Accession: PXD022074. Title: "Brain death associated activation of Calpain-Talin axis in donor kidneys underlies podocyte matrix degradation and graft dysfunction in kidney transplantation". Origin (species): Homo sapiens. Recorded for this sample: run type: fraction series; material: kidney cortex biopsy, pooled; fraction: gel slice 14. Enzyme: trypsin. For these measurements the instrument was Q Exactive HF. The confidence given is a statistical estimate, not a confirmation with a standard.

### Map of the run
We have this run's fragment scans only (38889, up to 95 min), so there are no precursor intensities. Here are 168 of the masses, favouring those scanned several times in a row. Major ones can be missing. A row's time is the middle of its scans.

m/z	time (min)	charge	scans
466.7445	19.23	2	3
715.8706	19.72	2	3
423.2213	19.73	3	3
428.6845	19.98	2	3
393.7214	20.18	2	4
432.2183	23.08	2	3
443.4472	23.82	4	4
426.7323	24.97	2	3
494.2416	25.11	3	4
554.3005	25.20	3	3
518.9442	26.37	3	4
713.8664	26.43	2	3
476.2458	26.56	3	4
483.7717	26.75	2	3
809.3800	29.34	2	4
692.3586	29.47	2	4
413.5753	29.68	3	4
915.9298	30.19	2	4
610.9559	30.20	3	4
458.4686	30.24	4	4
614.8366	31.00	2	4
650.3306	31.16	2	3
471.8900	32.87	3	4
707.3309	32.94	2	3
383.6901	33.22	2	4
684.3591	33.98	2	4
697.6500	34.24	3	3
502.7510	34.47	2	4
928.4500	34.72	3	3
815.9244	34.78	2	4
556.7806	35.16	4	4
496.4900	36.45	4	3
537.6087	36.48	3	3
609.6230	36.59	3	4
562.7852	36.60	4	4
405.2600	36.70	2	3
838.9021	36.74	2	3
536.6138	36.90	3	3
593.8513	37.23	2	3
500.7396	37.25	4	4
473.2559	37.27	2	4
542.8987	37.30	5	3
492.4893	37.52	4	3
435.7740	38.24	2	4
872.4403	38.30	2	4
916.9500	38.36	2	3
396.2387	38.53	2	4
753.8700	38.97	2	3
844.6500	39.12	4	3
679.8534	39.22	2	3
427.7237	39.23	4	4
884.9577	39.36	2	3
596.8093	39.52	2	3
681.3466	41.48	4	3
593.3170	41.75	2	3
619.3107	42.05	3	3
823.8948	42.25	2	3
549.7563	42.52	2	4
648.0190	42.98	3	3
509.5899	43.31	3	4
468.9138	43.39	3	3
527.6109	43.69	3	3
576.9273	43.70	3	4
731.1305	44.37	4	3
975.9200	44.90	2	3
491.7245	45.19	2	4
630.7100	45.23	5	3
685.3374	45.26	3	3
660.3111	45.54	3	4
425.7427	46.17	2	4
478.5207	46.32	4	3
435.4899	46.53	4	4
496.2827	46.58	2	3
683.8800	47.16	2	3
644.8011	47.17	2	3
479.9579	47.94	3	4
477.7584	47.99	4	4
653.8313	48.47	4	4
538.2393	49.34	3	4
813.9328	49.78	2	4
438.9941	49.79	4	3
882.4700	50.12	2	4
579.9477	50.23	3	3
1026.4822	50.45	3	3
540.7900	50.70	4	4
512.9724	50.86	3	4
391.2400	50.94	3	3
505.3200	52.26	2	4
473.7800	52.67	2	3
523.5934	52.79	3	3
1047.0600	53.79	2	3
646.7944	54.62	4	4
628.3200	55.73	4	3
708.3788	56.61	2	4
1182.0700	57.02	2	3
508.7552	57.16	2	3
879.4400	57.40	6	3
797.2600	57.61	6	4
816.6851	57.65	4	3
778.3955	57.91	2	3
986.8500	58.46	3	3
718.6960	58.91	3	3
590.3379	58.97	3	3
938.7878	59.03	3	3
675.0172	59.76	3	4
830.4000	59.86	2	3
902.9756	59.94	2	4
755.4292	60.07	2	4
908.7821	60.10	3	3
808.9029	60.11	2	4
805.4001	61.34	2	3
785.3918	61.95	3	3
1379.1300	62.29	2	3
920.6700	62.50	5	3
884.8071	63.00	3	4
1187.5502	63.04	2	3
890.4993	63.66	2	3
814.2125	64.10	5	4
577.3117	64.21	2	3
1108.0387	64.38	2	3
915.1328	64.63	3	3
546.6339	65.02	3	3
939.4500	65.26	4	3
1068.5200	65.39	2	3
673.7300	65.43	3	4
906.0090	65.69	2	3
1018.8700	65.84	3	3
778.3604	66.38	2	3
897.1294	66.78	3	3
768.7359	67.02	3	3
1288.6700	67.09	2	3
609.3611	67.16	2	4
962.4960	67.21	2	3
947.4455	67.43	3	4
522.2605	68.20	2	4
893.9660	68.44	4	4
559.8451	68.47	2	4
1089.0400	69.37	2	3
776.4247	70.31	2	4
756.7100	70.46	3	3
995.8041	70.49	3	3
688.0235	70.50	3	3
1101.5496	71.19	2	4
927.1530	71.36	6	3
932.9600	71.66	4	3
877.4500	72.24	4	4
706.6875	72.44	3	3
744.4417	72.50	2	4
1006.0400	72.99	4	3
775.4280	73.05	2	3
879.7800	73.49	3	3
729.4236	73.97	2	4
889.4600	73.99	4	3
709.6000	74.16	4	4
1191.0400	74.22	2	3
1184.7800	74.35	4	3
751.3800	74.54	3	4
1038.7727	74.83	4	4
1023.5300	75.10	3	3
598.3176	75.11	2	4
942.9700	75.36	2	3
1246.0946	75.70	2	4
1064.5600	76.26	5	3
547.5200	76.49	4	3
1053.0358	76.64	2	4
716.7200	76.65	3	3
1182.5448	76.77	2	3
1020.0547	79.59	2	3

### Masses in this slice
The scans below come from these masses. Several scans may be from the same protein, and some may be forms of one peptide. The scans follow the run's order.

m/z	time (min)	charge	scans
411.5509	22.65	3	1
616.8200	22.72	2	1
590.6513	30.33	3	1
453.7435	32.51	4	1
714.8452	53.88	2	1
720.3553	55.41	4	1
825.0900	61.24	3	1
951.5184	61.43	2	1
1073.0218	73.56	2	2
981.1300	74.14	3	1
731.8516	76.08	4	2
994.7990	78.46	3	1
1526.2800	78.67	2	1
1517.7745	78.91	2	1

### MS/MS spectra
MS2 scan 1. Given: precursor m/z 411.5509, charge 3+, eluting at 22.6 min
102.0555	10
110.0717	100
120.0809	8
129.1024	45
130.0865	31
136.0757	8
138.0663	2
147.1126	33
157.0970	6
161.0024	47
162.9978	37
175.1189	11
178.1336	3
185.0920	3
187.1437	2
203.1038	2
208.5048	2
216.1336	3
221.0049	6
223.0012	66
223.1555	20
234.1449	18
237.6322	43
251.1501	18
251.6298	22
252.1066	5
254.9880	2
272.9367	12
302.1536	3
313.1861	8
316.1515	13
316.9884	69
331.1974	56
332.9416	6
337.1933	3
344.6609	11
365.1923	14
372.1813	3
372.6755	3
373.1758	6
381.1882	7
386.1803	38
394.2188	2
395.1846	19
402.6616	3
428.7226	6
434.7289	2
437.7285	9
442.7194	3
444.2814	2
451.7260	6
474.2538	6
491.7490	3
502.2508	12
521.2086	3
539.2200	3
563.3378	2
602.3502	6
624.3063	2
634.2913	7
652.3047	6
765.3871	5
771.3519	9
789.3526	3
Call: HLGGHEGTIPSK (firm)
What each peak is: {"102.06": "imm(E)", "110.07": "imm(H)", "129.10": "y1-18", "130.09": "y1-17", "147.11": "y1", "157.10": "y3-18^2+", "185.09": "internal-PS", "216.13": "y2-18", "223.16": "a2", "234.14": "y2", "251.15": "b2", "251.63": "b5^2+", "252.11": "internal-GGH", "313.19": "y3-18", "316.15": "b6^2+", "331.20": "y3", "344.66": "b7^2+", "365.19": "b4", "386.18": "b8-18^2+", "395.18": "b8^2+", "434.73": "y8^2+", "442.72": "b9-18^2+", "444.28": "y4", "451.73": "b9^2+", "474.25": "a5", "491.75": "y10^2+", "502.25": "b5", "602.35": "y6", "771.35": "b8-18"}

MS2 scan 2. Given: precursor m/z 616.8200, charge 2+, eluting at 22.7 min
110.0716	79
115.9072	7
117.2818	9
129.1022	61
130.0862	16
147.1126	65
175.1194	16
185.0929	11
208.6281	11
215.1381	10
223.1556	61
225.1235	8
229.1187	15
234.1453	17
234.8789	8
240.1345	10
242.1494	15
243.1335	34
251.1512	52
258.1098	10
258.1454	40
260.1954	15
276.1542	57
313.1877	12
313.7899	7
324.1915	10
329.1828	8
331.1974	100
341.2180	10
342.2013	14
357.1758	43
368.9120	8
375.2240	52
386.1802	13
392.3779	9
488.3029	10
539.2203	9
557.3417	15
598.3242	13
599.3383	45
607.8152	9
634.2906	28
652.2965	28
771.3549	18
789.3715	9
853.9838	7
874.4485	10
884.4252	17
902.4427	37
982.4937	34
Same neutral mass as scan 1, at another charge and at about the same time. Shared peaks include that scan's b2, y1, y2 and y3.
Call: HLGGHEGTIPSK (good)
What each peak is: {"110.07": "imm(H)", "129.10": "y1-18", "130.09": "y1-17", "147.11": "y1", "185.09": "internal-PS", "215.14": "internal-TI", "223.16": "a2", "234.15": "y2", "251.15": "b2", "313.19": "y3-18", "331.20": "y3", "386.18": "b8-18^2+", "607.82": "precursor-18^2+", "771.35": "b8-18", "789.37": "b8", "874.45": "a9", "884.43": "b9-18", "902.44": "b9", "982.49": "y10"}

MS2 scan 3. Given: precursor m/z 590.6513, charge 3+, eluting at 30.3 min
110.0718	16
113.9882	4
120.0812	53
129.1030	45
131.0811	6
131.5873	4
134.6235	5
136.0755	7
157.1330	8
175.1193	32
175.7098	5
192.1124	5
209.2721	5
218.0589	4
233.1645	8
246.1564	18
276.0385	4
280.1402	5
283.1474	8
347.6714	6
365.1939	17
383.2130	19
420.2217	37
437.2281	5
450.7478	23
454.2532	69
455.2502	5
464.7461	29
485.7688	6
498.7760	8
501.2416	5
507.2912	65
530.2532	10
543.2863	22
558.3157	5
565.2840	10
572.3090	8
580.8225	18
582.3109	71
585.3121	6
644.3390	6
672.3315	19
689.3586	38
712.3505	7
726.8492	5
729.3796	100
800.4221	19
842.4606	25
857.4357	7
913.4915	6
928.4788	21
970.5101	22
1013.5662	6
Call: ASLRDEKGALFQAHAR (firm)
What each peak is: {"110.07": "imm(H)", "120.08": "imm(F)", "131.08": "a2", "175.12": "y1", "192.11": "y3^2+", "246.16": "y2", "280.14": "internal-AHA", "283.15": "y5-17^2+", "365.19": "y6^2+", "383.21": "y3", "420.22": "b8-18^2+", "437.23": "y4-17", "454.25": "y4", "464.75": "b9^2+", "485.77": "y9^2+", "543.29": "b5", "565.28": "y5-17", "582.31": "y5", "644.34": "a6", "672.33": "b6", "712.35": "y6-17", "729.38": "y6", "800.42": "b7", "842.46": "y7", "857.44": "b8", "913.49": "y8", "928.48": "b9", "970.51": "y9"}

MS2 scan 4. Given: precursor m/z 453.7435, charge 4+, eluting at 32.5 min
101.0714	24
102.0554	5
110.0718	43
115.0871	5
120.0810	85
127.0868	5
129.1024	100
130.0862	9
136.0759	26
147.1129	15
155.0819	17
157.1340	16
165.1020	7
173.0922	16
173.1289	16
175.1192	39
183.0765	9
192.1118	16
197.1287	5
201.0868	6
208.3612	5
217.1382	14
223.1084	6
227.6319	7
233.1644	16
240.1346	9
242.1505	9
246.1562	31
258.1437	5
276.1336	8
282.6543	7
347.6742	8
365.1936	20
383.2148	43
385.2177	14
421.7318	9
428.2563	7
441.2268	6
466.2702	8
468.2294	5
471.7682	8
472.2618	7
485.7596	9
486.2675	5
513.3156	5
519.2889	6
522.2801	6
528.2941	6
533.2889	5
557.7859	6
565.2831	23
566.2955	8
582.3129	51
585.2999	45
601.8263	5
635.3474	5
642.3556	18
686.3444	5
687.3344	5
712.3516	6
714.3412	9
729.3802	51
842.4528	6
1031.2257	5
Against scan 3, the neutral mass is about 42.01 Da heavier. Recurring here: that scan's y1, y2, y3, y3^2+, y5, y6 and y6^2+. Shifted by that mass, divided by the ion's charge: scan 3's b5 to 585.30, b6 to 714.34, b9^2+ to 485.76.
Call: [Acetyl]-ASLRDEKGALFQAHAR (good)
What each peak is: {"101.07": "imm(Q)", "102.06": "imm(E)", "110.07": "imm(H)", "120.08": "imm(F)", "173.09": "a2", "175.12": "y1", "183.08": "b2-18", "192.11": "y3^2+", "201.09": "b2", "227.63": "y4^2+", "240.13": "internal-EK-18", "242.15": "internal-GAL", "246.16": "y2", "258.14": "internal-EK", "276.13": "internal-FQ", "365.19": "y6^2+", "383.21": "y3", "385.22": "internal-LRD", "421.73": "y7^2+", "441.23": "b8-18^2+", "485.76": "b9^2+", "533.29": "b10-18^2+", "565.28": "y5-17", "582.31": "y5", "585.30": "b5", "686.34": "a6", "712.35": "y6-17", "714.34": "b6", "729.38": "y6"}

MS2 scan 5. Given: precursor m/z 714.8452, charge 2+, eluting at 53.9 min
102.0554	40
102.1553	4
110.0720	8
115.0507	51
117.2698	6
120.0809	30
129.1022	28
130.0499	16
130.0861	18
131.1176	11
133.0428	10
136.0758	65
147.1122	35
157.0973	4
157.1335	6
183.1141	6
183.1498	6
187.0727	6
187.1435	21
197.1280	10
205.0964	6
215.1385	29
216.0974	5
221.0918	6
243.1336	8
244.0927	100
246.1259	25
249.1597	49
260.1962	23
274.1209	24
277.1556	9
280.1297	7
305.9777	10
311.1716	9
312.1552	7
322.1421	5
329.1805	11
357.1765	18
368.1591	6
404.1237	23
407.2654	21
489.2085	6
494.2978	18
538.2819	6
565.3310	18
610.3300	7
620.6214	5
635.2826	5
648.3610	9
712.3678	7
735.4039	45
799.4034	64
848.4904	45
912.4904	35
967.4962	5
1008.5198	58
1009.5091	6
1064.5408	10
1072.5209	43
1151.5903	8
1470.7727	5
Call: GGELC[Carbamidomethyl]LSM[Oxidation]ASFLK (firm)
What each peak is: {"102.06": "imm(E)", "115.05": "b2", "120.08": "imm(F)", "129.10": "y1-18", "130.09": "y1-17", "133.04": "imm(C(cam))", "147.11": "y1", "187.07": "internal-GE", "215.14": "internal-EL-28", "216.10": "a3", "243.13": "internal-EL", "244.09": "b3", "246.13": "internal-LC[Carbamidomethyl]-28", "260.20": "y2", "274.12": "internal-LC[Carbamidomethyl]", "329.18": "a4", "357.18": "b4", "407.27": "y3", "494.30": "y4", "565.33": "y5", "712.37": "y6", "735.40": "y7-64", "799.40": "y7", "848.49": "y8-64", "912.49": "y8", "1008.52": "y9-64", "1072.52": "y9"}

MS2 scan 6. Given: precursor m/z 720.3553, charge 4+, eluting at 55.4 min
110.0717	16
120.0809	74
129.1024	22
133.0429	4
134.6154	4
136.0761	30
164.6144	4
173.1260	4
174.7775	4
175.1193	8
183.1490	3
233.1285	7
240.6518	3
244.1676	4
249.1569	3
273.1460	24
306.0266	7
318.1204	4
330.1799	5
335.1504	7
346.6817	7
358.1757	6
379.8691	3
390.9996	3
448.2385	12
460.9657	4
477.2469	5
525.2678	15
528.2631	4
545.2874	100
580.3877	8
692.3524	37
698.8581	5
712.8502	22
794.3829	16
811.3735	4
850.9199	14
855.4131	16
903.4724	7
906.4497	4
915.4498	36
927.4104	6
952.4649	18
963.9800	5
Call: KPQIIC[Carbamidomethyl]YPETGHYIEPPYFPLC[Carbamidomethyl]R (firm)
What each peak is: {"110.07": "imm(H)", "120.08": "imm(F)", "133.04": "imm(C(cam))", "136.08": "imm(Y)", "175.12": "y1", "273.15": "y4^2+", "318.12": "y2-17", "335.15": "y2", "346.68": "y5^2+", "358.18": "internal-PPY", "448.24": "y3", "525.27": "y8^2+", "528.26": "y4-17", "545.29": "y4", "580.39": "b5", "692.35": "y5", "712.85": "b12^2+", "794.38": "b13^2+", "850.92": "b14^2+", "855.41": "y6", "903.47": "b7", "906.45": "b15-18^2+", "915.45": "b15^2+", "952.46": "y7", "963.98": "b16^2+"}

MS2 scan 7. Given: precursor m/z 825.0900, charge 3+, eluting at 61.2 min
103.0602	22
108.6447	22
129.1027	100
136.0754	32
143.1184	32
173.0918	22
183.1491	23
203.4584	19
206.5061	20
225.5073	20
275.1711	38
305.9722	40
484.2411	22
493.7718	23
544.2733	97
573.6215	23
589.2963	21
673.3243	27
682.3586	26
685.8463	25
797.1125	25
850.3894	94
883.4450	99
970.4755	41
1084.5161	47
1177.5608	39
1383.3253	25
Call: VTKDGYADIVDVLNSPLEGPDQK (good)
What each peak is: {"129.10": "y1-18", "136.08": "imm(Y)", "275.17": "y2", "484.24": "b5-17", "544.27": "y5", "589.30": "b11^2+", "673.32": "y6", "850.39": "b8", "883.45": "y8", "970.48": "y9", "1084.52": "y10", "1177.56": "b11"}

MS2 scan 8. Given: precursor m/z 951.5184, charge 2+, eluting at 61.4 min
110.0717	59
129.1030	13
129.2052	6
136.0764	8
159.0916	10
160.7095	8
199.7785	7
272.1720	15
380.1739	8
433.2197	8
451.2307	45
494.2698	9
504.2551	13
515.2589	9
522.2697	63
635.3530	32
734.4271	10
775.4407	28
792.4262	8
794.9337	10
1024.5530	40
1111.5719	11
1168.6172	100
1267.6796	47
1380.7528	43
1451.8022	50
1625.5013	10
Call: [Acetyl]-ASLHALVGSPIIWGGEPR (good)
What each peak is: {"110.07": "imm(H)", "159.09": "imm(W)", "272.17": "y2", "433.22": "b4-18", "451.23": "b4", "494.27": "a5", "504.26": "b5-18", "515.26": "y5", "522.27": "b5", "635.35": "b6", "734.43": "b7", "794.93": "y15^2+", "1024.55": "y9", "1168.62": "y11", "1267.68": "y12", "1380.75": "y13", "1451.80": "y14"}

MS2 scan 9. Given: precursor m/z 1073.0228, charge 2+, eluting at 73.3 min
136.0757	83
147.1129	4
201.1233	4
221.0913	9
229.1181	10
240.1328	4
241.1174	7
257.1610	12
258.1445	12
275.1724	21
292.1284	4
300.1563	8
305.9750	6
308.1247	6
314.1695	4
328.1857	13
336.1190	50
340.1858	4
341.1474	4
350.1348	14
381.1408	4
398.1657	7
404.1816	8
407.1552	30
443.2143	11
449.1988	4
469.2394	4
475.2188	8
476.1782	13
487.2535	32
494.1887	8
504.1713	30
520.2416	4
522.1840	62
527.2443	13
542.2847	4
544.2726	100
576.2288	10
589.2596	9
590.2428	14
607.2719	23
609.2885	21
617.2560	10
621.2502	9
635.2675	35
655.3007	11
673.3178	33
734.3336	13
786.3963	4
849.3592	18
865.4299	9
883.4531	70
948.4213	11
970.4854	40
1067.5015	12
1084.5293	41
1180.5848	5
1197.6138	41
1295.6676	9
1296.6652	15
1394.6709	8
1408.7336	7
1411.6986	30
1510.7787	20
Compared with scan 7, this peptide measures about 328.22 Da lighter. Shared peaks include that scan's y2, y5, y6, y8, y9 and y10. Moved by the same mass: that scan's b8 to 522.18 (b5 here), b11 to 849.36 (b8 here).
Call: DGYADIVDVLNSPLEGPDQK (firm)
What each peak is: {"136.08": "imm(Y)", "147.11": "y1", "201.12": "internal-DI-28", "221.09": "internal-GY", "229.12": "internal-DI", "257.16": "y2-18", "258.14": "y2-17", "275.17": "y2", "292.13": "internal-GYA", "300.16": "internal-ADI", "308.12": "a3", "314.17": "internal-VDV", "328.19": "internal-DIV", "336.12": "b3", "340.19": "internal-PLE", "341.15": "internal-PDQ", "350.13": "internal-YAD", "398.17": "internal-GPDQ", "407.16": "b4", "443.21": "internal-DIVD", "469.24": "y4-18", "487.25": "y4", "494.19": "a5", "504.17": "b5-18", "522.18": "b5", "527.24": "y5-17", "544.27": "y5", "607.27": "a6", "609.29": "internal-PLEGPD", "617.26": "b6-18", "635.27": "b6", "655.30": "y6-18", "673.32": "y6", "734.33": "b7", "786.40": "y7", "849.36": "b8", "865.43": "y8-18", "883.45": "y8", "948.42": "b9", "970.49": "y9", "1067.50": "y10-17", "1084.53": "y10", "1180.58": "y11-17", "1197.61": "y11", "1296.67": "y12", "1394.67": "y13-17", "1411.70": "y13", "1510.78": "y14"}

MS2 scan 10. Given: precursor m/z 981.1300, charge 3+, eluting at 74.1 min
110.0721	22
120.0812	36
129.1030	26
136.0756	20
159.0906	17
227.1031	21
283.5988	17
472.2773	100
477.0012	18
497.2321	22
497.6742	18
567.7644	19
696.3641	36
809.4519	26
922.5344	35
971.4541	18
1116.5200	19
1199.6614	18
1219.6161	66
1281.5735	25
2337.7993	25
Call: TM[Oxidation]ETLHLEYFEEAMNYLLSHPEVK with an M+1 precursor (good)
What each peak is: {"110.07": "imm(H)", "120.08": "imm(F)", "129.10": "y1-18", "136.08": "imm(Y)", "227.10": "internal-PE", "472.28": "y4", "567.76": "b9^2+", "696.36": "y6", "809.45": "y7", "922.53": "y8", "971.45": "b8", "1116.52": "b9-18", "1199.66": "y10", "1281.57": "b10"}

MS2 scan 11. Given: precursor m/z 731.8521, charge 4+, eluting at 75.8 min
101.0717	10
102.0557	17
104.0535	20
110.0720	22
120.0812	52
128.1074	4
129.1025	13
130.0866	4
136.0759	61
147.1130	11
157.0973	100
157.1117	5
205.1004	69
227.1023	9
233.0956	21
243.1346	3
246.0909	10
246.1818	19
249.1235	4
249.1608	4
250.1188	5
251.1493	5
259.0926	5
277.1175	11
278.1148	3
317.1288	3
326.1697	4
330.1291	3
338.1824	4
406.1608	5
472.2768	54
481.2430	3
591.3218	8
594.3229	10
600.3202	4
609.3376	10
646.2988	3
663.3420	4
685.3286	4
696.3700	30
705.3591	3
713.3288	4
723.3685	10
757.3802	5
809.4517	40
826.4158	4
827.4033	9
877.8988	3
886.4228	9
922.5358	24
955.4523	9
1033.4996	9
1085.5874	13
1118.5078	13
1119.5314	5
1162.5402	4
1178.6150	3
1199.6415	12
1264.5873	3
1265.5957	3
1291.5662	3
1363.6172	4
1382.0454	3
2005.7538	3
Call: TMETLHLEYFEEAMNYLLSHPEVK (firm)
What each peak is: {"102.06": "imm(E)", "104.05": "imm(M)", "110.07": "imm(H)", "120.08": "imm(F)", "129.10": "y1-18", "130.09": "y1-17", "136.08": "imm(Y)", "147.11": "y1", "205.10": "a2", "227.10": "internal-PE", "233.10": "b2", "243.13": "internal-LE", "246.09": "internal-MN", "246.18": "y2", "249.12": "internal-FE-28", "250.12": "internal-NY-28", "251.15": "internal-LH", "259.09": "internal-EE", "277.12": "internal-FE", "278.11": "internal-NY", "317.13": "internal-AMN", "326.17": "internal-PEV", "330.13": "internal-EEA", "338.18": "internal-LSH", "406.16": "internal-FEE", "472.28": "y4", "481.24": "internal-ETLH", "591.32": "y5-18", "600.32": "y10^2+", "609.34": "y5", "696.37": "y6", "713.33": "b6", "757.38": "y13-17^2+", "809.45": "y7", "826.42": "b7", "922.54": "y8", "955.45": "b8", "1085.59": "y9", "1118.51": "b9", "1199.64": "y10", "1265.60": "b10"}

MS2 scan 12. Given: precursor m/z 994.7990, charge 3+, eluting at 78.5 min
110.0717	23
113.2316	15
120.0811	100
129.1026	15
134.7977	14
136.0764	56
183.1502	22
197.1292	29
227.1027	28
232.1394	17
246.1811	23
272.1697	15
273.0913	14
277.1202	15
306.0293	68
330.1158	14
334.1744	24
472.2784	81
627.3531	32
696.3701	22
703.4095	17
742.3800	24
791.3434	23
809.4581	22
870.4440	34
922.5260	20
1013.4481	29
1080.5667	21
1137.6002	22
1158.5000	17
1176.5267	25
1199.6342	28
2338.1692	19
Call: [Acetyl]-TM[Oxidation]ETLHLEYFEEAMNYLLSHPEVK (speculative)
What each peak is: {"110.07": "imm(H)", "120.08": "imm(F)", "129.10": "y1-18", "136.08": "imm(Y)", "227.10": "b2-64", "246.18": "y2", "273.09": "b2-18", "277.12": "internal-FE", "472.28": "y4", "696.37": "y6", "791.34": "b12^2+", "809.46": "y7", "922.53": "y8", "1013.45": "b8", "1158.50": "b9-18", "1176.53": "b9", "1199.63": "y10"}

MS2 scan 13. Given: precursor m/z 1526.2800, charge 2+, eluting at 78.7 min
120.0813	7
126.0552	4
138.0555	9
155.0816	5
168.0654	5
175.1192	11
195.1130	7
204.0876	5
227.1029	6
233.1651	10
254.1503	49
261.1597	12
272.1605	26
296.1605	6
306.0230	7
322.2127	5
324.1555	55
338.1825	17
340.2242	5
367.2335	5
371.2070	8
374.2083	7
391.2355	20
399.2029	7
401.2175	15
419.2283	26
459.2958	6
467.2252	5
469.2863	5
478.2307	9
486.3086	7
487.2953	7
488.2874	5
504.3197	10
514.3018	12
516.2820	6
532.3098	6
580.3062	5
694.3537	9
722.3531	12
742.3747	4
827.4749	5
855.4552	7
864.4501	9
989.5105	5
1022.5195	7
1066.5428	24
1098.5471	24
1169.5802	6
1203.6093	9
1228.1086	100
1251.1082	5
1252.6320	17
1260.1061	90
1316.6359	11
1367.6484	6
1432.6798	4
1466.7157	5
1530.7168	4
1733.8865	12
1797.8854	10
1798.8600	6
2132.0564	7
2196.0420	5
Call: GTLFLPPEPGPFPGIVDM[Oxidation]FGTGGGLLEYR with an M+1 precursor (firm)
What each peak is: {"120.08": "imm(F)", "155.08": "internal-PG", "175.12": "y1", "195.11": "internal-PP", "227.10": "internal-PE", "233.17": "internal-LF-28", "254.15": "b3-18", "261.16": "internal-LF", "272.16": "b3", "324.16": "internal-PPE", "338.18": "y2", "367.23": "internal-PGIV", "391.24": "a4", "399.20": "internal-PGPF", "401.22": "b4-18", "419.23": "b4", "467.23": "y3", "478.23": "internal-PPEPG", "514.30": "b5-18", "532.31": "b5", "580.31": "y4", "855.46": "b8", "864.45": "y8", "1022.52": "y10", "1066.54": "y21-64^2+", "1098.55": "y21^2+", "1169.58": "y11", "1228.11": "y24-64^2+", "1251.11": "y24-18^2+", "1252.63": "y12-64", "1260.11": "y24^2+", "1316.64": "y12", "1367.65": "y13-64", "1466.72": "y14-64", "1530.72": "y14", "1733.89": "y17-64", "1797.89": "y17", "2196.04": "y21"}

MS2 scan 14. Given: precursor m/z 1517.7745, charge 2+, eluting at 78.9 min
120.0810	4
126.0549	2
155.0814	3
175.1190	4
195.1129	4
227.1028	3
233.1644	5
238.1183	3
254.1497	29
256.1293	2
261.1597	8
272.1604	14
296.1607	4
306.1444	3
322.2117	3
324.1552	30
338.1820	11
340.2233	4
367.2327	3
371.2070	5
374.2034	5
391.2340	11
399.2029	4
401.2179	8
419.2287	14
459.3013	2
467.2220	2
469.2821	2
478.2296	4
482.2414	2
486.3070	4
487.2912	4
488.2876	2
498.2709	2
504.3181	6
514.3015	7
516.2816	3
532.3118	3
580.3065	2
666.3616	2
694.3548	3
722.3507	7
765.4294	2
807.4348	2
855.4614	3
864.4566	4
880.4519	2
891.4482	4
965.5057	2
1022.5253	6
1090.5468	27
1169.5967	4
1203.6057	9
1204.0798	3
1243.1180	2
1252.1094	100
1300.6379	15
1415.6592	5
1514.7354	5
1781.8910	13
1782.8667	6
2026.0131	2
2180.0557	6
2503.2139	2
Call: GTLFLPPEPGPFPGIVDMFGTGGGLLEYR (firm)
What each peak is: {"120.08": "imm(F)", "155.08": "internal-PG", "175.12": "y1", "195.11": "internal-PP", "227.10": "internal-PE", "233.16": "internal-LF-28", "254.15": "b3-18", "261.16": "internal-LF", "272.16": "b3", "306.14": "internal-FGT", "324.16": "internal-PPE", "338.18": "y2", "367.23": "internal-PGIV", "391.23": "a4", "399.20": "internal-PGPF", "401.22": "b4-18", "419.23": "b4", "467.22": "y3", "478.23": "internal-PPEPG", "504.32": "a5", "514.30": "b5-18", "532.31": "b5", "580.31": "y4", "807.43": "y7", "855.46": "b8", "864.46": "y8", "891.45": "y17^2+", "965.51": "y9", "1022.53": "y10", "1090.55": "y21^2+", "1169.60": "y11", "1203.61": "y23^2+", "1243.12": "y24-18^2+", "1252.11": "y24^2+", "1300.64": "y12", "1415.66": "y13", "1514.74": "y14", "1781.89": "y17", "2026.01": "y19", "2503.21": "y24"}

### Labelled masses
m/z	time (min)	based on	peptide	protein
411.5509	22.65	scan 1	HLGGHEGTIPSK	ACOT2 (or a close relative)
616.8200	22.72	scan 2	HLGGHEGTIPSK	ACOT2 (or a close relative)
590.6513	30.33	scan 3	ASLRDEKGALFQAHAR	ACOT2 (or a close relative)
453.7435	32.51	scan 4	[Acetyl]-ASLRDEKGALFQAHAR	ACOT2 (or a close relative)
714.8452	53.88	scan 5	GGELC[Carbamidomethyl]LSM[Oxidation]ASFLK	ACOT2 (or a close relative)
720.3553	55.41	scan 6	KPQIIC[Carbamidomethyl]YPETGHYIEPPYFPLC[Carbamidomethyl]R	ACOT2 (or a close relative)
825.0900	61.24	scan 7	VTKDGYADIVDVLNSPLEGPDQK	ACOT2 (or a close relative)
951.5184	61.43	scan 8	[Acetyl]-ASLHALVGSPIIWGGEPR	ACOT2 (or a close relative)
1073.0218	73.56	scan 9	DGYADIVDVLNSPLEGPDQK	ACOT2 (or a close relative)
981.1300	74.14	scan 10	TM[Oxidation]ETLHLEYFEEAMNYLLSHPEVK with an M+1 precursor	ACOT2
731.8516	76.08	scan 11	TMETLHLEYFEEAMNYLLSHPEVK	ACOT2
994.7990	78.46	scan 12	[Acetyl]-TM[Oxidation]ETLHLEYFEEAMNYLLSHPEVK (only a guess)	ACOT2, if the peptide is right
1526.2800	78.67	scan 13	GTLFLPPEPGPFPGIVDM[Oxidation]FGTGGGLLEYR with an M+1 precursor	ACOT2 (or a close relative)
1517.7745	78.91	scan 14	GTLFLPPEPGPFPGIVDMFGTGGGLLEYR	ACOT2 (or a close relative)

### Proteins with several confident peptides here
- Scans 1, 2, 3, 4, 5, 6, 7, 8, 9, 10, 11, 13 and 14: 9 peptides of Acyl-coenzyme A thioesterase 2, mitochondrial (ACOT2, P49753). These scans cover residues 98-113, 208-236, 261-284, 296-308, 346-368, 411-451 and 471-482 of its 483 residues. 8 of the peptides could also come from a close relative. Scan 12 may belong here too.